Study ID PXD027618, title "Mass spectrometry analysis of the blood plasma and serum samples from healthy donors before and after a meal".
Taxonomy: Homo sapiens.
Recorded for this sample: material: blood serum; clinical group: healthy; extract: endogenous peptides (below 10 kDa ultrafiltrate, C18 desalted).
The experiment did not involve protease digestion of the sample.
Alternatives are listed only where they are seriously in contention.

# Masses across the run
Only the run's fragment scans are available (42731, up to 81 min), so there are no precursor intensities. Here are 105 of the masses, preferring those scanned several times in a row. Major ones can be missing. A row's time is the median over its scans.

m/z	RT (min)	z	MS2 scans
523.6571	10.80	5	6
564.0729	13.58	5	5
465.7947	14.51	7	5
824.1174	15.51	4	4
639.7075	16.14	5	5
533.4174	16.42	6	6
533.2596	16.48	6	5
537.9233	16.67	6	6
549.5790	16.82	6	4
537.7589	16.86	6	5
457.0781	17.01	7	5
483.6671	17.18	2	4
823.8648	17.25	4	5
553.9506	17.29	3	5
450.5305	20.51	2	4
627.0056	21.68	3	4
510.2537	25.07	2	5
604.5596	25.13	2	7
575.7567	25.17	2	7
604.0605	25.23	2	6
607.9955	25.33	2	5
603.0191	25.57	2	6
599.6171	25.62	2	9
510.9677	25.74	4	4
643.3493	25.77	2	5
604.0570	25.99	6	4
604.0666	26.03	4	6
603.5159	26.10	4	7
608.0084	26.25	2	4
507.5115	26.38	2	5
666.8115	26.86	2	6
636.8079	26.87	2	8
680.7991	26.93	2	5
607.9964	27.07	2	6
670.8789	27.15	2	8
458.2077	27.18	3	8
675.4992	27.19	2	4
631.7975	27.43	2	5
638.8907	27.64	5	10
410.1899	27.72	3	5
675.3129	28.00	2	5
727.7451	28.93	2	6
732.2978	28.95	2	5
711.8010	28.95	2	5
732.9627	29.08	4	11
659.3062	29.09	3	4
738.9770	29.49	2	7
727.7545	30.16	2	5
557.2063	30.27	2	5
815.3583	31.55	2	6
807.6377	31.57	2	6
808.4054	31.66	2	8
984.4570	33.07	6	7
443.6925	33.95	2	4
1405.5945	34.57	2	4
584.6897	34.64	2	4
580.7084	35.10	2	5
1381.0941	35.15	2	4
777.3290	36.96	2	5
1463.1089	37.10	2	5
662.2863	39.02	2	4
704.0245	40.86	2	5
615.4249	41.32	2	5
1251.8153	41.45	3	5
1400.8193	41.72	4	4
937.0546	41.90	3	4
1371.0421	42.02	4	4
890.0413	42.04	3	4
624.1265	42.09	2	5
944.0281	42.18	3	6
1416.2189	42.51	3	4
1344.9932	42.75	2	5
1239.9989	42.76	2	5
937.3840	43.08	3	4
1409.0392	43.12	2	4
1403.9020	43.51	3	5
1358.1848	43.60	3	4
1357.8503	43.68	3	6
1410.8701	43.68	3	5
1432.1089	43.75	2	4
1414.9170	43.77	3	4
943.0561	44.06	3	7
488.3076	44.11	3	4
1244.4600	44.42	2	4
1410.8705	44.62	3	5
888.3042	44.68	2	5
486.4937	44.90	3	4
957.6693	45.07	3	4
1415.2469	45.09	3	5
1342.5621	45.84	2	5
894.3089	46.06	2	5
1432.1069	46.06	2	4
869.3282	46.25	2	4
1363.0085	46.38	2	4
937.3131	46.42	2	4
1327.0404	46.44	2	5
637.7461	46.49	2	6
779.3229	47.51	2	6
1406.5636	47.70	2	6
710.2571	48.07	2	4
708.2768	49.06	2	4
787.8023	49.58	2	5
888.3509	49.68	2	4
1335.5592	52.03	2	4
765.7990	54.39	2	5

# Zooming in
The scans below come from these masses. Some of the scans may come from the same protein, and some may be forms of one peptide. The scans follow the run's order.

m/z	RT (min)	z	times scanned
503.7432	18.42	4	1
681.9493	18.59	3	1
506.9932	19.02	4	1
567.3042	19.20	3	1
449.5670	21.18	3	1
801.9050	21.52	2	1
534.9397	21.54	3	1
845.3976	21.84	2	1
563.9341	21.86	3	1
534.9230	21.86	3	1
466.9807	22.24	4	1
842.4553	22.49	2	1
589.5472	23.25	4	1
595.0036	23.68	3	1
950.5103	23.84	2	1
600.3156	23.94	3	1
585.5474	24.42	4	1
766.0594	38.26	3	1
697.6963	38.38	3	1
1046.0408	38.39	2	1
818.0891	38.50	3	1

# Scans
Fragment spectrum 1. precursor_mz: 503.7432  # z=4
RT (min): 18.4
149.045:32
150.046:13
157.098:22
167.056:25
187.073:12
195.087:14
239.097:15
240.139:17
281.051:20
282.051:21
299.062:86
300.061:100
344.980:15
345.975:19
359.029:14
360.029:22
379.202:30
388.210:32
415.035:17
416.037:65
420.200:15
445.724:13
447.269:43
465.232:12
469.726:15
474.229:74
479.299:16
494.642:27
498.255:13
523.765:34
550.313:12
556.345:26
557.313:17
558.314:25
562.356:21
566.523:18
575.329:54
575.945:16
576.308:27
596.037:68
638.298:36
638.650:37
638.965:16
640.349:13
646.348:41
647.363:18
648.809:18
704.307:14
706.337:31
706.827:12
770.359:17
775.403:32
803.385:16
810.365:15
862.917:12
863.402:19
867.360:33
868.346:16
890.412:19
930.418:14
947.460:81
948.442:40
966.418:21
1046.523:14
Rank 1: VGMGQKDSYVGDEAQSKRG
Posterior probability: 99%
From: Actin, cytoplasmic 2 (ACTG1, P63261) (or a close relative)
Peaks accounted for:
m/z 447.269: y4
m/z 575.329: y5 +Q
m/z 775.403: y7 +EA
m/z 388.210: y7(2+)
m/z 445.724: y8(2+) +D
m/z 947.460: y9 +G
m/z 474.229: y9(2+)
m/z 1046.523: y10 +V
m/z 523.765: y10(2+)
m/z 648.809: y12(2+) +SY
m/z 706.337: y13(2+) +D
m/z 770.359: y14(2+) +K
m/z 862.917: y16(2+) +GQ
m/z 638.298: y18(3+) +GM
m/z 157.098: b2 +VG
m/z 803.385: b8
m/z 966.418: b9 +Y
m/z 557.313: y5-H2O
m/z 379.202: y7-H2O(2+)
m/z 930.418: y9-NH3
m/z 465.232: y9-H2O(2+)
m/z 948.442: b9-H2O

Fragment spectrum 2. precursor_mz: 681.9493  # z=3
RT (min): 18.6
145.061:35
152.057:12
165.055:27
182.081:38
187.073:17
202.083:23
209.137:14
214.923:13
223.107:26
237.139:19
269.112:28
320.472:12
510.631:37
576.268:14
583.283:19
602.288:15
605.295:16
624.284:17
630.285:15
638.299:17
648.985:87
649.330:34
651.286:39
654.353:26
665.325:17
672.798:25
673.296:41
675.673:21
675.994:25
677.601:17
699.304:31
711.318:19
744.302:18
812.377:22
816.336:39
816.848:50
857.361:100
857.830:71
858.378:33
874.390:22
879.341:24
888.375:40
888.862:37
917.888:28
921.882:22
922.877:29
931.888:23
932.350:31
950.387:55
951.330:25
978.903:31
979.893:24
Rank 1: SGGEGMEPERRDSQDGSSY
Posterior probability: 90%
From: LIM and SH3 domain protein 1 (LASP1, Q14847)
Peaks accounted for:
m/z 182.081: y1 +Y
m/z 269.112: y2 +S
m/z 857.361: y15(2+)
m/z 921.882: y16(2+) +E
m/z 950.387: y17(2+) +G
m/z 978.903: y18(2+) +G
m/z 145.061: b2 +SG
m/z 202.083: b3 +G
m/z 651.286: b12(2+)
m/z 816.336: b15(2+) +SQD
m/z 888.375: b17(2+) +GS
m/z 931.888: b18(2+) +S
m/z 922.877: b18-H2O(2+)

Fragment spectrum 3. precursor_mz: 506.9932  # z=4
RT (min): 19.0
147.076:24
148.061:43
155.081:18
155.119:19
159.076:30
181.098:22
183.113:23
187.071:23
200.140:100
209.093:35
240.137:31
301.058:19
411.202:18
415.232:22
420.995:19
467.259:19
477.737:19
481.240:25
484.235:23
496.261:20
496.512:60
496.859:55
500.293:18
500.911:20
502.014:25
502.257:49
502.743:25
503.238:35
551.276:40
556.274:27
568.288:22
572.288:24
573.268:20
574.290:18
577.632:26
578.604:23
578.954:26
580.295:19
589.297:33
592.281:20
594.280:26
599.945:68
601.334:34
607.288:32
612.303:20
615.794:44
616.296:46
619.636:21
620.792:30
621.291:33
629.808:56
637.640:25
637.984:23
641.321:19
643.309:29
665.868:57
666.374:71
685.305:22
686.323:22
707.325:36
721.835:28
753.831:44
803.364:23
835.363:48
Rank 1: NIKYHEEFEKSRM[+15.9949]GPSG
Posterior probability: 98%
From: LIM and SH3 domain protein 1 (LASP1, Q14847)
Peaks accounted for:
m/z 707.325: y7
m/z 556.274: y10(2+) +FEK
m/z 620.792: y11(2+) +E
m/z 685.305: y12(2+) +E
m/z 753.831: y13(2+) +H
m/z 835.363: y14(2+) +Y
m/z 599.945: y15(3+) +K
m/z 637.640: y16(3+) +I
m/z 721.835: y13-CH4SO(2+)
m/z 803.364: y14-CH4SO(2+)
m/z 502.257: b4-NH3
m/z 200.140: a2
m/z 502.743: parent-NH3(4+)
m/z 621.291: y11(2+) M+1

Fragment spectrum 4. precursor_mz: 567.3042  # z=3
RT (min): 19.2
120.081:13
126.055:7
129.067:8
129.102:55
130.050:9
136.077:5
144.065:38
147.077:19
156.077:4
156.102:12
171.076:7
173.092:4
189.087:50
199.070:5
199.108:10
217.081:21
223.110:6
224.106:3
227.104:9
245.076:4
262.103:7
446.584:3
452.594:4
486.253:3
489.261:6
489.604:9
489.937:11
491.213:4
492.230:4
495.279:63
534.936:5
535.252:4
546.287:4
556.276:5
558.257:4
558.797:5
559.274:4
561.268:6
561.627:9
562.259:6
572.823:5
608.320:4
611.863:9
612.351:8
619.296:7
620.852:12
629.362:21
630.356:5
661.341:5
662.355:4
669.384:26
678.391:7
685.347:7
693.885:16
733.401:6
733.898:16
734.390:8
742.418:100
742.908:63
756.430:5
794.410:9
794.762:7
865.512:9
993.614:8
Rank 1: DTPELQRIKKTQDQ
Posterior probability: 99%
From: LIM and SH3 domain protein 1 (LASP1, Q14847)
Peaks accounted for:
m/z 147.077: y1 +Q
m/z 262.103: y2 +D
m/z 491.213: y4 +TQ
m/z 619.296: y5 +K
m/z 572.823: y9(2+)
m/z 629.362: y10(2+) +L
m/z 693.885: y11(2+) +E
m/z 742.418: y12(2+) +P
m/z 495.279: y12(3+)
m/z 217.081: b2 +DT
m/z 129.067: y1-H2O
m/z 130.050: y1-NH3
m/z 245.076: y2-NH3
m/z 620.852: y10-NH3(2+)
m/z 733.401: y12-H2O(2+)
m/z 733.898: y12-NH3(2+)
m/z 199.070: b2-H2O
m/z 189.087: a2
m/z 561.627: parent-NH3(3+)

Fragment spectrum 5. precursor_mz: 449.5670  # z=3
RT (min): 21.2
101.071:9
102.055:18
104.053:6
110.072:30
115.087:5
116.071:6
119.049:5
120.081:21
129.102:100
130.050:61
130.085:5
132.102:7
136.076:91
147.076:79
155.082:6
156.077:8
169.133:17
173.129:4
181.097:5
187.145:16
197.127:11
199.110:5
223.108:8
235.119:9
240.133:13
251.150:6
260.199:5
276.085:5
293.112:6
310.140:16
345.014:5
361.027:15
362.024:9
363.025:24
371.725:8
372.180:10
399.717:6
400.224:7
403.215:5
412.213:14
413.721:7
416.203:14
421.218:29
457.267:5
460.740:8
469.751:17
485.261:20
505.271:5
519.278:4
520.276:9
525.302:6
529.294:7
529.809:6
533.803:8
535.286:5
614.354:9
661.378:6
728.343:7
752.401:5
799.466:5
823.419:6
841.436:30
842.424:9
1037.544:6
Rank 1: PHHIPTSAPVYQ
Posterior probability: 99%
From: LIM and SH3 domain protein 1 (LASP1, Q14847)
Peaks accounted for:
m/z 147.076: y1 +Q
m/z 310.140: y2 +Y
m/z 235.119: b2 +PH
m/z 372.180: b3 +H
m/z 485.261: b4 +I
m/z 841.436: b8
m/z 421.218: b8(2+)
m/z 1037.544: b10 +PV
m/z 519.278: b10(2+)
m/z 130.050: y1-NH3
m/z 293.112: y2-NH3
m/z 823.419: b8-H2O
m/z 412.213: b8-H2O(2+)
m/z 460.740: b9-H2O(2+)
m/z 457.267: a4
m/z 169.133: PV-CO internal
m/z 181.097: PT-H2O internal
m/z 197.127: PV internal
m/z 199.110: PT internal
m/z 251.150: HI internal
m/z 101.071: imm(Q)
m/z 110.072: imm(H)
m/z 136.076: imm(Y)

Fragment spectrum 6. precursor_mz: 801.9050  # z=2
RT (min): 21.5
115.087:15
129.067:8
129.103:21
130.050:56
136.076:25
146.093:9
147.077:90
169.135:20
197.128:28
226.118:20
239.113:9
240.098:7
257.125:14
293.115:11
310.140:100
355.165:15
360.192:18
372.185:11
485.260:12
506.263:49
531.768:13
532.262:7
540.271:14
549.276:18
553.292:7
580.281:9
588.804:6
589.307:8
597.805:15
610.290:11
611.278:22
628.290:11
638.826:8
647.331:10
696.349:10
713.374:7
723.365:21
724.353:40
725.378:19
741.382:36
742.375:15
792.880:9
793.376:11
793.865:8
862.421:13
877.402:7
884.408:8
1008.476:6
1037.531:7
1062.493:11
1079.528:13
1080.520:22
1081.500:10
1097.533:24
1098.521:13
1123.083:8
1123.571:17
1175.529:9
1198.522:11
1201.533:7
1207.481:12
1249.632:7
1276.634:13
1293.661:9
Relative to scan 5, the neutral mass is about 256.12 Da heavier. Shared peaks include that scan's y1 and y2. Moved by the same mass, divided by the ion's charge: that scan's b3 to 628.290 (b5 here), b4 to 741.382 (b6 here), b8 to 1097.533 (b10 here), b8(2+) to 549.276 (b10(2+) here), b10 to 1293.661 (b12 here).
Rank 1: QQPHHIPTSAPVYQ
Posterior probability: 99%
From: LIM and SH3 domain protein 1 (LASP1, Q14847)
Peaks accounted for:
m/z 147.077: y1 +Q
m/z 310.140: y2 +Y
m/z 506.263: y4 +PV
m/z 862.421: y8
m/z 1249.632: y11 +HHI
m/z 257.125: b2 +QQ
m/z 628.290: b5 +PHH
m/z 741.382: b6 +I
m/z 1097.533: b10
m/z 549.276: b10(2+)
m/z 597.805: b11(2+) +P
m/z 1293.661: b12 +V
m/z 647.331: b12(2+)
m/z 129.067: y1-H2O
m/z 130.050: y1-NH3
m/z 293.115: y2-NH3
m/z 239.113: b2-H2O
m/z 240.098: b2-NH3
m/z 610.290: b5-H2O
m/z 611.278: b5-NH3
m/z 723.365: b6-H2O
m/z 724.353: b6-NH3
m/z 1079.528: b10-H2O
m/z 1080.520: b10-NH3
m/z 540.271: b10-H2O(2+)
m/z 588.804: b11-H2O(2+)
m/z 1276.634: b12-NH3
m/z 638.826: b12-NH3(2+)
m/z 793.376: parent-NH3(2+)
m/z 169.135: PV-CO internal
m/z 197.128: PV internal
m/z 226.118: QP internal
m/z 360.192: PVY internal
m/z 485.260: PHHI internal
m/z 136.076: imm(Y)
m/z 589.307: b11-H2O(2+) M+1

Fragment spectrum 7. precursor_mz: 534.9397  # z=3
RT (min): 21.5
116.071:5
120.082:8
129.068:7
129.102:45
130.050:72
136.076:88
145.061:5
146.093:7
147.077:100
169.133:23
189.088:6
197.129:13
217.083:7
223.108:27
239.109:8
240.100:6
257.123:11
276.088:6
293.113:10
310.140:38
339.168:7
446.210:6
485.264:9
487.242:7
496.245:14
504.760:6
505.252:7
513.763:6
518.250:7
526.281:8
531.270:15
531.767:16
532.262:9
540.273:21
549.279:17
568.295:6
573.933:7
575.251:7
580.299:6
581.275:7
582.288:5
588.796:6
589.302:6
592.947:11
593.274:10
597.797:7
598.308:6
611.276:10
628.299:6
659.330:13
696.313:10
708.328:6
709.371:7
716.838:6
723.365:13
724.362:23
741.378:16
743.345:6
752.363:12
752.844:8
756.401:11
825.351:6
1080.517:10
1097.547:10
Same neutral mass as scan 6, at another charge and at about the same time. The peaks in common include that scan's b2, b5, b6, b10, b10(2+), b11(2+), y1 and y2.
Rank 1: QQPHHIPTSAPVYQ
Posterior probability: 99%
From: LIM and SH3 domain protein 1 (LASP1, Q14847)
Peaks accounted for:
m/z 147.077: y1 +Q
m/z 310.140: y2 +Y
m/z 257.123: b2 +QQ
m/z 628.299: b5 +PHH
m/z 741.378: b6 +I
m/z 513.763: b9(2+) +PTS
m/z 1097.547: b10 +A
m/z 549.279: b10(2+)
m/z 597.797: b11(2+) +P
m/z 129.068: y1-H2O
m/z 130.050: y1-NH3
m/z 293.113: y2-NH3
m/z 240.100: b2-NH3
m/z 611.276: b5-NH3
m/z 723.365: b6-H2O
m/z 724.362: b6-NH3
m/z 504.760: b9-H2O(2+)
m/z 505.252: b9-NH3(2+)
m/z 1080.517: b10-NH3
m/z 540.273: b10-H2O(2+)
m/z 588.796: b11-H2O(2+)
m/z 589.302: b11-NH3(2+)
m/z 169.133: PV-CO internal
m/z 189.088: TS internal
m/z 197.129: PV internal
m/z 485.264: PHHI internal
m/z 136.076: imm(Y)

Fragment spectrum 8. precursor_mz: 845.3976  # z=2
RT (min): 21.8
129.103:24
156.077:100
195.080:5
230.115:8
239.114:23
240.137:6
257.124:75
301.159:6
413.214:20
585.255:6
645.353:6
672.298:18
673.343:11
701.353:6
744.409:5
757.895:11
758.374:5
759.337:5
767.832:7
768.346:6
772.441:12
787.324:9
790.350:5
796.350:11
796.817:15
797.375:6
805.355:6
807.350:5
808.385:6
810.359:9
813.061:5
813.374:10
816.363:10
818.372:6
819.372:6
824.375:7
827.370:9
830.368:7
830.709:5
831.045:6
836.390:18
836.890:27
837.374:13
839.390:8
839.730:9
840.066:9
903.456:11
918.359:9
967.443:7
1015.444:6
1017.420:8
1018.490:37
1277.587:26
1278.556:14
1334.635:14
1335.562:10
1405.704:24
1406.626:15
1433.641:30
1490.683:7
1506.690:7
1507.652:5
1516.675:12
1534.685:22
Rank 1: SGRTTGIVMDSGDGVTH
Posterior probability: 99%
From: Actin, cytoplasmic 2 (ACTG1, P63261) (or a close relative)
Peaks accounted for:
m/z 156.077: y1 +H
m/z 257.124: y2 +T
m/z 413.214: y4 +GV
m/z 585.255: y6 +GD
m/z 672.298: y7 +S
m/z 787.324: y8 +D
m/z 918.359: y9 +M
m/z 1017.420: y10 +V
m/z 301.159: b3 +SGR
m/z 772.441: b8
m/z 903.456: b9 +M
m/z 1018.490: b10 +D
m/z 1277.587: b13 +SGD
m/z 1433.641: b15 +GV
m/z 239.114: y2-H2O
m/z 759.337: b16-NH3(2+)
m/z 836.390: parent-H2O(2+)
m/z 836.890: parent-NH3(2+)

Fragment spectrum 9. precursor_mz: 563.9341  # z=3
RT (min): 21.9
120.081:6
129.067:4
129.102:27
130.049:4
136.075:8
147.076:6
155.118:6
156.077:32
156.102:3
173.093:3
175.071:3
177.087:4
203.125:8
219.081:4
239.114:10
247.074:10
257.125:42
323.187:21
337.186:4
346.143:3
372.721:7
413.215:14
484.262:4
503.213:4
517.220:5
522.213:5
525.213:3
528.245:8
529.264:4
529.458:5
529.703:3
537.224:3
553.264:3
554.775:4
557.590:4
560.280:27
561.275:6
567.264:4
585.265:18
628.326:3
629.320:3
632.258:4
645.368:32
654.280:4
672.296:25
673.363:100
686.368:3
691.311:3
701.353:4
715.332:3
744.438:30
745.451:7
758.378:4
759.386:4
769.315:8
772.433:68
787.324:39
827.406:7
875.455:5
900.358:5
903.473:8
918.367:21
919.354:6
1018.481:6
The same neutral mass as scan 8, in a different charge state and at about the same time. The peaks in common include that scan's b9, y1, y2, y4, y6, y7, y8 and y9.
Rank 1: SGRTTGIVMDSGDGVTH
Posterior probability: 99%
From: Actin, cytoplasmic 2 (ACTG1, P63261) (or a close relative)
Peaks accounted for:
m/z 156.077: y1 +H
m/z 257.125: y2 +T
m/z 129.067: y2(2+)
m/z 413.215: y4 +GV
m/z 528.245: y5 +D
m/z 585.265: y6 +G
m/z 672.296: y7 +S
m/z 787.324: y8 +D
m/z 918.367: y9 +M
m/z 560.280: b6
m/z 673.363: b7 +I
m/z 337.186: b7(2+)
m/z 772.433: b8 +V
m/z 903.473: b9 +M
m/z 553.264: b11(2+) +DS
m/z 239.114: y2-H2O
m/z 654.280: y7-H2O
m/z 769.315: y8-H2O
m/z 900.358: y9-H2O
m/z 645.368: a7
m/z 744.438: a8
m/z 219.081: MD-CO internal
m/z 247.074: MD internal
m/z 346.143: VMD internal

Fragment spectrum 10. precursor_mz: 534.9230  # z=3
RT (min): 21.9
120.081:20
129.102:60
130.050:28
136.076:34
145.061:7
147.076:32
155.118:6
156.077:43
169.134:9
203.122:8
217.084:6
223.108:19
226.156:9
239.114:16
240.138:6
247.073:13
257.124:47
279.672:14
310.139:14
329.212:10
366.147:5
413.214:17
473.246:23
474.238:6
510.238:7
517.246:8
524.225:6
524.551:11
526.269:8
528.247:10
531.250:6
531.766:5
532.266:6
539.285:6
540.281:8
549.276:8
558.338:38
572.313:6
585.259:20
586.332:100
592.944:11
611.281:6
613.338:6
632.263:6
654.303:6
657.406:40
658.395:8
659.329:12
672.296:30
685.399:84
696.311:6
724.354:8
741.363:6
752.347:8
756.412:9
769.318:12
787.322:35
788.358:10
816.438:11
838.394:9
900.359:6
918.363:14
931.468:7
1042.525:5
Compared with scan 9, the neutral mass is about 87.03 Da lighter. The peaks in common include that scan's y1, y2, y4, y5, y6, y7, y8 and y9. Shifted by that mass: scan 9's b6 to 473.246 (b5 here), b7 to 586.332 (b6 here), b8 to 685.399 (b7 here), b9 to 816.438 (b8 here).
Rank 1: GRTTGIVMDSGDGVTH
Posterior probability: 99%
From: Actin, cytoplasmic 2 (ACTG1, P63261) (or a close relative)
Peaks accounted for:
m/z 156.077: y1 +H
m/z 257.124: y2 +T
m/z 413.214: y4 +GV
m/z 528.247: y5 +D
m/z 585.259: y6 +G
m/z 672.296: y7 +S
m/z 787.322: y8 +D
m/z 918.363: y9 +M
m/z 473.246: b5
m/z 586.332: b6 +I
m/z 685.399: b7 +V
m/z 816.438: b8 +M
m/z 931.468: b9 +D
m/z 724.354: b15(2+)
m/z 239.114: y2-H2O
m/z 510.238: y5-H2O
m/z 769.318: y8-H2O
m/z 900.359: y9-H2O
m/z 558.338: a6
m/z 657.406: a7
m/z 145.061: SG internal
m/z 247.073: MD internal

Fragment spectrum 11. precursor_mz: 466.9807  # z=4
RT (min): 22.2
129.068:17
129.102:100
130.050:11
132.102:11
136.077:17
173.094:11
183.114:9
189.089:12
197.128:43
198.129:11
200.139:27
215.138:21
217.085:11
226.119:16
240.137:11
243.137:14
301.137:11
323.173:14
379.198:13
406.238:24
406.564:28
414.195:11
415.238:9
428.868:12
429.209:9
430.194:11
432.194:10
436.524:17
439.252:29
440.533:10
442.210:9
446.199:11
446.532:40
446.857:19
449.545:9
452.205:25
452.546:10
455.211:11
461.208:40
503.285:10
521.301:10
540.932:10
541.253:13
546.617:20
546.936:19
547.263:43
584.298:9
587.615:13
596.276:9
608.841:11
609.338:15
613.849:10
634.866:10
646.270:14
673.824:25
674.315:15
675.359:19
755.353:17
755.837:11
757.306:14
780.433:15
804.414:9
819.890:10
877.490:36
Against scan 3, the neutral mass is about 160.05 Da lighter. Shifted by that mass, divided by the ion's charge: scan 3's y7 to 547.263 (y5 here), y14(2+) to 755.353 (y12(2+) here), y16(3+) to 584.298 (y14(3+) here).
Rank 1: NIKYHEEFEKSRMGP
Posterior probability: 99%
From: LIM and SH3 domain protein 1 (LASP1, Q14847)
Peaks accounted for:
m/z 173.094: y2 +GP
m/z 547.263: y5 +SRM
m/z 675.359: y6 +K
m/z 804.414: y7 +E
m/z 673.824: y11(2+)
m/z 449.545: y11(3+)
m/z 755.353: y12(2+) +Y
m/z 584.298: y14(3+) +IK
m/z 596.276: y10-H2O(2+)
m/z 200.139: a2
m/z 136.077: imm(Y)

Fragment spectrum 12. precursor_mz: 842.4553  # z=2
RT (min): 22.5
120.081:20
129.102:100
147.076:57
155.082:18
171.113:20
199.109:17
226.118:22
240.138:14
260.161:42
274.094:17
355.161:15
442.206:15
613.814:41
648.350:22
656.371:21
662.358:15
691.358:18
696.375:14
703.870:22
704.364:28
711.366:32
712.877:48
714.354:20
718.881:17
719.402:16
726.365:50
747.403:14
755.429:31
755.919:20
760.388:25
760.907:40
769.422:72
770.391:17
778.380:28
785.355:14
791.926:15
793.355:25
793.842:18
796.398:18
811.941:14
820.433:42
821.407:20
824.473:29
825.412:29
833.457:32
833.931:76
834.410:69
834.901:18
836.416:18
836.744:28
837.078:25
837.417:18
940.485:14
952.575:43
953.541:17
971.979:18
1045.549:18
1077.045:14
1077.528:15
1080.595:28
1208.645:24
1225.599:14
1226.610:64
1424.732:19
Rank 1: TPENLRLKQQSELQ
Posterior probability: 99%
From: LIM and SH3 domain protein 1 (LASP1, Q14847)
Peaks accounted for:
m/z 147.076: y1 +Q
m/z 260.161: y2 +L
m/z 791.926: y13(2+)
m/z 199.109: b2 +TP
m/z 711.366: b6
m/z 824.473: b7 +L
m/z 952.575: b8 +K
m/z 1080.595: b9 +Q
m/z 648.350: b11(2+) +QS
m/z 1424.732: b12 +E
m/z 712.877: b12(2+)
m/z 769.422: b13(2+) +L
m/z 714.354: y6-H2O
m/z 703.870: b12-H2O(2+)
m/z 704.364: b12-NH3(2+)
m/z 760.907: b13-NH3(2+)
m/z 171.113: a2
m/z 833.457: parent-H2O(2+)
m/z 833.931: parent-NH3(2+)

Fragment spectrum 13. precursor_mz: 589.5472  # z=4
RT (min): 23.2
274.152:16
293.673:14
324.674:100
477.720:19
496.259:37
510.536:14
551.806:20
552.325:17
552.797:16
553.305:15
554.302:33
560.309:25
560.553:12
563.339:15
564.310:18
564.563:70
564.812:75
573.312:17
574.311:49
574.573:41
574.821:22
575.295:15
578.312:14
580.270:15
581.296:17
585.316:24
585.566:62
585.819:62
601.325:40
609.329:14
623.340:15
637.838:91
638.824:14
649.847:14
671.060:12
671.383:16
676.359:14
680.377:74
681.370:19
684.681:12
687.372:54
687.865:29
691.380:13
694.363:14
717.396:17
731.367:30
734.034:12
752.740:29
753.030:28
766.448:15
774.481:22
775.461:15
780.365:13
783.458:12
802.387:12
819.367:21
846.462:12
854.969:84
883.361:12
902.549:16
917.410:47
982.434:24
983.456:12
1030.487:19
Rank 1: VGM[+15.9949]GQKDSYVGDEAQSKRGILT
Posterior probability: 90%
From: Actin, cytoplasmic 2 (ACTG1, P63261) (or a close relative)
Peaks accounted for:
m/z 774.481: y7
m/z 902.549: y8 +Q
m/z 551.806: y10(2+) +EA
m/z 609.329: y11(2+) +D
m/z 637.838: y12(2+) +G
m/z 687.372: y13(2+) +V
m/z 684.681: y19(3+)
m/z 819.367: b8
m/z 982.434: b9 +Y
m/z 553.305: b6-CH4SO

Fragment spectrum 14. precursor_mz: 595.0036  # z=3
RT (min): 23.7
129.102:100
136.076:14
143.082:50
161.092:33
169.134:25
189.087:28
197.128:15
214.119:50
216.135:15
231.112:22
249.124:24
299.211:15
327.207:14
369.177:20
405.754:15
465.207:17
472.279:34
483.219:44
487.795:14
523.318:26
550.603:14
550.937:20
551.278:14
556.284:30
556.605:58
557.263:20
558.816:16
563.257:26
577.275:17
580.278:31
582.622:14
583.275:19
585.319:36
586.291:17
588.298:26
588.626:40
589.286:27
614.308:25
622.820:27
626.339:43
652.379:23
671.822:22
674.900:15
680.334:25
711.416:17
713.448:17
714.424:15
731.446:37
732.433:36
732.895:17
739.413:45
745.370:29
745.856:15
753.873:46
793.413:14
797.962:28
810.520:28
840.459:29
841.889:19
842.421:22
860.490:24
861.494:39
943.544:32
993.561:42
Rank 1: STPRPSITPTKKIELD
Posterior probability: 60%
From: Phospholipid transfer protein C2CD2L (C2CD2L, O14523), if the peptide is right
Peaks accounted for:
m/z 943.544: y8
m/z 472.279: y8(2+)
m/z 797.962: y14(2+)
m/z 189.087: b2 +ST
m/z 739.413: b7
m/z 840.459: b8 +T
m/z 161.092: a2
m/z 711.416: a7

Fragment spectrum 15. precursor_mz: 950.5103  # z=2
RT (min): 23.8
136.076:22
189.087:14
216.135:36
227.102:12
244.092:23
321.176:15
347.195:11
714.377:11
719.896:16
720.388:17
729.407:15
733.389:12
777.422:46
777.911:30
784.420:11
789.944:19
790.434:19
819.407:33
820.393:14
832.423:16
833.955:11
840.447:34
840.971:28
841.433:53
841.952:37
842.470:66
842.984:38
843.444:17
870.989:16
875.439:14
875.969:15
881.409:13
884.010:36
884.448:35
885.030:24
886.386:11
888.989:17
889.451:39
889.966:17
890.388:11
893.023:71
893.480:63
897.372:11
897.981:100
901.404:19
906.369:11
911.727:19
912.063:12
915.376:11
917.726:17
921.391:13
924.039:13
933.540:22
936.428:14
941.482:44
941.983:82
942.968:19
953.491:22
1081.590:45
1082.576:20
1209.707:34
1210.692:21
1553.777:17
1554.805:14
Against scan 4, this peptide measures about 200.12 Da heavier. Moved by the same mass, divided by the ion's charge: scan 4's y1 to 347.195 (y3 here), y5 to 819.407 (y7 here), y10(2+) to 729.407 (y12(2+) here), y12(2+) to 842.470 (y14(2+) here).
Rank 1: DTPELQRIKKTQDQIS
Posterior probability: 99%
From: LIM and SH3 domain protein 1 (LASP1, Q14847)
Peaks accounted for:
m/z 347.195: y3 +QIS
m/z 819.407: y7
m/z 729.407: y12(2+)
m/z 842.470: y14(2+) +PE
m/z 953.491: b8
m/z 1081.590: b9 +K
m/z 1209.707: b10 +K
m/z 719.896: b12(2+) +TQ
m/z 777.422: b13(2+) +D
m/z 841.433: b14(2+) +Q
m/z 897.981: b15(2+) +I
m/z 833.955: y14-NH3(2+)
m/z 832.423: b14-H2O(2+)
m/z 888.989: b15-H2O(2+)
m/z 889.451: b15-NH3(2+)
m/z 189.087: a2
m/z 941.482: parent-H2O(2+)
m/z 941.983: parent-NH3(2+)

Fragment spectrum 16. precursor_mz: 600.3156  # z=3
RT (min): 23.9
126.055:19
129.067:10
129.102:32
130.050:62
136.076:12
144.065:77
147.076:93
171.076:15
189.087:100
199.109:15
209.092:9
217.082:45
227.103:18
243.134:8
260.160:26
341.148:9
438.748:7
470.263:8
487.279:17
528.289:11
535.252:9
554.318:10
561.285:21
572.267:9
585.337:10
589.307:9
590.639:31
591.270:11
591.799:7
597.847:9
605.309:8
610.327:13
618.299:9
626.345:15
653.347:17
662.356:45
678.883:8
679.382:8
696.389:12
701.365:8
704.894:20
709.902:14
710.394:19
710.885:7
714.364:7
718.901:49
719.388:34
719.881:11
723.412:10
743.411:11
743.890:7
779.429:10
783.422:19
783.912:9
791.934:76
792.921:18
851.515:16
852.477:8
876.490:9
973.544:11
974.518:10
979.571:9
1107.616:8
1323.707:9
Against scan 12, the neutral mass is about 115.03 Da heavier. Shared peaks include that scan's y1, y2 and y13(2+).
Rank 1: DTPENLRLKQQSELQ
Posterior probability: 99%
From: LIM and SH3 domain protein 1 (LASP1, Q14847)
Peaks accounted for:
m/z 147.076: y1 +Q
m/z 260.160: y2 +L
m/z 973.544: y8
m/z 487.279: y8(2+)
m/z 678.883: y11(2+) +NLR
m/z 743.411: y12(2+) +E
m/z 791.934: y13(2+) +P
m/z 528.289: y13(3+)
m/z 217.082: b2 +DT
m/z 1323.707: b11
m/z 662.356: b11(2+)
m/z 129.067: y1-H2O
m/z 130.050: y1-NH3
m/z 243.134: y2-NH3
m/z 783.422: y13-NH3(2+)
m/z 653.347: b11-H2O(2+)
m/z 189.087: a2
m/z 199.109: TP internal
m/z 209.092: PE-H2O internal
m/z 227.103: PE internal
m/z 341.148: PEN internal
m/z 723.412: PENLRL internal
m/z 679.382: y11(2+) M+1

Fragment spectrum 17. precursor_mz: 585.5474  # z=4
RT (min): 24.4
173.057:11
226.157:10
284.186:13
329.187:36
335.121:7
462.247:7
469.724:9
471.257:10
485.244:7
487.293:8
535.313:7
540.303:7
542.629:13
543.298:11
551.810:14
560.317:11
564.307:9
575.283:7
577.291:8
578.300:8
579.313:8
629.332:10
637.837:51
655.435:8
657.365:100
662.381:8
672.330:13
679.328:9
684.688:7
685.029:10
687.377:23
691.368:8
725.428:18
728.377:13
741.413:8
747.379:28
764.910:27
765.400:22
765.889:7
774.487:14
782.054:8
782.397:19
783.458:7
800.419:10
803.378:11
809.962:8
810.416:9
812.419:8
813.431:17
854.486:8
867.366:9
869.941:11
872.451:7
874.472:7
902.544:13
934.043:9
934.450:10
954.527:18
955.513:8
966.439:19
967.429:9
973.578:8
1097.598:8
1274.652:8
Compared with scan 13, the neutral mass is about 16.00 Da lighter. Shared peaks include that scan's y7, y8, y10(2+), y12(2+), y13(2+) and y19(3+). Moved by the same mass: that scan's b8 to 803.378, b9 to 966.439.
Rank 1: VGMGQKDSYVGDEAQSKRGILT
Posterior probability: 99%
From: Actin, cytoplasmic 2 (ACTG1, P63261) (or a close relative)
Peaks accounted for:
m/z 774.487: y7
m/z 902.544: y8 +Q
m/z 973.578: y9 +A
m/z 487.293: y9(2+)
m/z 551.810: y10(2+) +E
m/z 1274.652: y12 +GD
m/z 637.837: y12(2+)
m/z 687.377: y13(2+) +V
m/z 812.419: y15(2+) +SY
m/z 869.941: y16(2+) +D
m/z 684.688: y19(3+) +GQK
m/z 728.377: y20(3+) +M
m/z 747.379: y21(3+) +G
m/z 803.378: b8
m/z 966.439: b9 +Y
m/z 543.298: y10-NH3(2+)
m/z 629.332: y12-NH3(2+)

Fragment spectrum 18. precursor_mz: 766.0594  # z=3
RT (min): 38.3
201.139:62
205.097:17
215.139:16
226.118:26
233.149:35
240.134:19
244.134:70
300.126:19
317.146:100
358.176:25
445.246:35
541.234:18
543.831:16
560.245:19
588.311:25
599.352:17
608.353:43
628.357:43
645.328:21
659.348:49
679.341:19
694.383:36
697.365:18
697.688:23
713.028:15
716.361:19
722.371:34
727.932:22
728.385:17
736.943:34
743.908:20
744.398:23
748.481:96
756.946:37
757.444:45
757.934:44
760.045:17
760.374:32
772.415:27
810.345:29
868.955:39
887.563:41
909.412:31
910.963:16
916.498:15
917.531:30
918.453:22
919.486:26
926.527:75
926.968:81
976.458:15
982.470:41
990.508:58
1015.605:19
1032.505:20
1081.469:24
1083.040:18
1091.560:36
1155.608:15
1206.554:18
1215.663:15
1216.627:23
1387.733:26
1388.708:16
Rank 1: MGQKDSYVGDEAQSKRGILTL
Posterior probability: 90%
From: Actin, cytoplasmic 2 (ACTG1, P63261) (or a close relative)
Peaks accounted for:
m/z 233.149: y2 +TL
m/z 887.563: y8
m/z 1015.605: y9 +Q
m/z 543.831: y10(2+) +A
m/z 608.353: y11(2+) +E
m/z 1387.733: y13 +GD
m/z 694.383: y13(2+)
m/z 743.908: y14(2+) +V
m/z 868.955: y16(2+) +SY
m/z 990.508: y18(2+) +KD
m/z 722.371: y20(3+) +GQ
m/z 560.245: b5
m/z 810.345: b7 +SY
m/z 909.412: b8 +V
m/z 1081.469: b10 +GD
m/z 541.234: b10(2+)
m/z 1032.505: b19(2+)
m/z 1083.040: b20(2+) +T
m/z 215.139: y2-H2O
m/z 599.352: y11-H2O(2+)
m/z 760.045: parent-H2O(3+)
m/z 760.374: parent-NH3(3+)

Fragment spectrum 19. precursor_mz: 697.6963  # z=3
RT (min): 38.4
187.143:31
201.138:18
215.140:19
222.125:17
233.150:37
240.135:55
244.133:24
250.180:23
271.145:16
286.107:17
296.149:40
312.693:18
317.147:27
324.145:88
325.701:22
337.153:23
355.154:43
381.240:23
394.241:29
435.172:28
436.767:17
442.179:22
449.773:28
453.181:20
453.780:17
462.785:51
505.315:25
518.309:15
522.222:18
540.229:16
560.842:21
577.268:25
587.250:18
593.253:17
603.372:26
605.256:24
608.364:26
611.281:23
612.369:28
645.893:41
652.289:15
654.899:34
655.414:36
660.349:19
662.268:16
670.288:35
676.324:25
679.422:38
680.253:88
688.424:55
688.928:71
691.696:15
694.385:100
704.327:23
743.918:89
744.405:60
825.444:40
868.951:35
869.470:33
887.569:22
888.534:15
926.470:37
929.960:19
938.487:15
Compared with scan 18, the neutral mass is about 205.09 Da lighter. The peaks in common include that scan's y2, y8, y11(2+), y13(2+), y14(2+) and y16(2+). Moved by the same mass, divided by the ion's charge: scan 18's b7 to 605.256 (b5 here), b8 to 704.327 (b6 here), b19(2+) to 929.960 (b17(2+) here).
Rank 1: [-17.0265]-QKDSYVGDEAQSKRGILTL
Posterior probability: 90%
From: Actin, cytoplasmic 2 (ACTG1, P63261) (or a close relative)
Peaks accounted for:
m/z 233.150: y2 +TL
m/z 887.569: y8
m/z 608.364: y11(2+) +EAQ
m/z 694.385: y13(2+) +GD
m/z 743.918: y14(2+) +V
m/z 825.444: y15(2+) +Y
m/z 868.951: y16(2+) +S
m/z 926.470: y17(2+) +D
m/z 240.135: b2 +[-17.0265]-QK
m/z 605.256: b5 +DSY
m/z 704.327: b6 +V
m/z 929.960: b17(2+)
m/z 215.140: y2-H2O
m/z 655.414: y6-NH3
m/z 222.125: b2-H2O
m/z 337.153: b3-H2O
m/z 587.250: b5-H2O
m/z 691.696: parent-H2O(3+)

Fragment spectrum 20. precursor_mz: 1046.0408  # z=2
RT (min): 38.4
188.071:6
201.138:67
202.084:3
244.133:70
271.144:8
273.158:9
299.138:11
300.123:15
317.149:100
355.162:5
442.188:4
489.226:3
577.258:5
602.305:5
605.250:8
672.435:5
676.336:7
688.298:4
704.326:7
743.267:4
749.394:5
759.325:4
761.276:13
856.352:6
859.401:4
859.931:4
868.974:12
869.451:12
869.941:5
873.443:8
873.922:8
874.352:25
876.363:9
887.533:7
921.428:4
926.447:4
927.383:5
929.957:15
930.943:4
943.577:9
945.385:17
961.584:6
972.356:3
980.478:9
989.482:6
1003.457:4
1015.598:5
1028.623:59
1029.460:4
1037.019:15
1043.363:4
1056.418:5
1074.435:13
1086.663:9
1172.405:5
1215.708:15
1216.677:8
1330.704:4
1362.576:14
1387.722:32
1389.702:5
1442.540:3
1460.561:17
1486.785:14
The same neutral mass as scan 19, at another charge and at about the same time. The peaks in common include that scan's b5, b6 and b17(2+).
Rank 1: [-17.0265]-QKDSYVGDEAQSKRGILTL
Posterior probability: 99%
From: Actin, cytoplasmic 2 (ACTG1, P63261) (or a close relative)
Peaks accounted for:
m/z 672.435: y6
m/z 1086.663: y10
m/z 1215.708: y11 +E
m/z 868.974: y16(2+)
m/z 355.162: b3 +[-17.0265]-QKD
m/z 442.188: b4 +S
m/z 605.250: b5 +Y
m/z 704.326: b6 +V
m/z 876.363: b8 +GD
m/z 873.443: b16(2+)
m/z 929.957: b17(2+) +L
m/z 980.478: b18(2+) +T
m/z 577.258: a5
m/z 1037.019: parent-H2O(2+)

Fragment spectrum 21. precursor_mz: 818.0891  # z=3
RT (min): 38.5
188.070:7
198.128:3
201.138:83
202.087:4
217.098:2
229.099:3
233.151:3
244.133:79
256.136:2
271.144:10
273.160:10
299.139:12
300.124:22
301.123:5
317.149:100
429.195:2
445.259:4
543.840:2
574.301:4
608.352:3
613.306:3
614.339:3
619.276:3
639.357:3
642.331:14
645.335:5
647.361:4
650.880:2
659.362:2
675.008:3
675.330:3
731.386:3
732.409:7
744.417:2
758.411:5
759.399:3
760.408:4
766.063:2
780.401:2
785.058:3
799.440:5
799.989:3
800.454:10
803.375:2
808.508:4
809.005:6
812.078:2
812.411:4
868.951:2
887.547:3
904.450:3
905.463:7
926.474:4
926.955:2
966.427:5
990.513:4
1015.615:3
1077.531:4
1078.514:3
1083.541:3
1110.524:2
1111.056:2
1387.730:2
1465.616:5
Compared with scan 17, this peptide measures about 113.08 Da heavier. Shared peaks include that scan's b8 and b9. Moved by the same mass, divided by the ion's charge: scan 17's y8 to 1015.615 (y9 here), y9(2+) to 543.840 (y10(2+) here), y10(2+) to 608.352 (y11(2+) here), y12 to 1387.730 (y13 here), y15(2+) to 868.951 (y16(2+) here).
Rank 1: VGMGQKDSYVGDEAQSKRGILTL
Posterior probability: 90%
From: Actin, cytoplasmic 2 (ACTG1, P63261) (or a close relative)
Peaks accounted for:
m/z 233.151: y2 +TL
m/z 887.547: y8
m/z 1015.615: y9 +Q
m/z 543.840: y10(2+) +A
m/z 608.352: y11(2+) +E
m/z 1387.730: y13 +GD
m/z 868.951: y16(2+) +SYV
m/z 926.474: y17(2+) +D
m/z 990.513: y18(2+) +K
m/z 785.058: y22(3+)
m/z 803.375: b8
m/z 966.427: b9 +Y
m/z 619.276: b12(2+) +VGD
m/z 812.078: parent-H2O(3+)
m/z 812.411: parent-NH3(3+)

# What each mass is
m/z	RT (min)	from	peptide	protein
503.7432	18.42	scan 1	VGMGQKDSYVGDEAQSKRG	ACTG1 (or a close relative)
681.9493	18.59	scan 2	SGGEGMEPERRDSQDGSSY	LASP1
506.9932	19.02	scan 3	NIKYHEEFEKSRM[+15.9949]GPSG	LASP1
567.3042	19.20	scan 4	DTPELQRIKKTQDQ	LASP1
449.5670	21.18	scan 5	PHHIPTSAPVYQ	LASP1
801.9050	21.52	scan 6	QQPHHIPTSAPVYQ	LASP1
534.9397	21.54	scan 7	QQPHHIPTSAPVYQ	LASP1
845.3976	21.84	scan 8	SGRTTGIVMDSGDGVTH	ACTG1 (or a close relative)
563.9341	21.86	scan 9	SGRTTGIVMDSGDGVTH	ACTG1 (or a close relative)
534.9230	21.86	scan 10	GRTTGIVMDSGDGVTH	ACTG1 (or a close relative)
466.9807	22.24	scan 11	NIKYHEEFEKSRMGP	LASP1
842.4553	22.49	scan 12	TPENLRLKQQSELQ	LASP1
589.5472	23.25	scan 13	VGM[+15.9949]GQKDSYVGDEAQSKRGILT	ACTG1 (or a close relative)
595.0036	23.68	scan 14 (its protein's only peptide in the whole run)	STPRPSITPTKKIELD (uncertain)	C2CD2L, if the peptide is right (rests on one peptide)
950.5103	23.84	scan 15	DTPELQRIKKTQDQIS	LASP1
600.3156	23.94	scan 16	DTPENLRLKQQSELQ	LASP1
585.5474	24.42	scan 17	VGMGQKDSYVGDEAQSKRGILT	ACTG1 (or a close relative)
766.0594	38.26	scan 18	MGQKDSYVGDEAQSKRGILTL	ACTG1 (or a close relative)
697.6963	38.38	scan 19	[-17.0265]-QKDSYVGDEAQSKRGILTL	ACTG1 (or a close relative)
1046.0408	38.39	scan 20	[-17.0265]-QKDSYVGDEAQSKRGILTL	ACTG1 (or a close relative)
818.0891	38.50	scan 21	VGMGQKDSYVGDEAQSKRGILTL	ACTG1 (or a close relative)

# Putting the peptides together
- Scans 1, 8, 9, 10, 13, 17, 18, 19, 20 and 21: 7 peptides of Actin, cytoplasmic 2 (ACTG1, P63261). These scans cover residues 45-67 and 145-161 of its 375 residues. Each could also come from a close relative.
- Scans 2, 3, 4, 5, 6, 7, 11, 12, 15 and 16: 9 peptides of LIM and SH3 domain protein 1 (LASP1, Q14847). These scans cover residues 67-81, 103-152 and 159-172 of its 261 residues.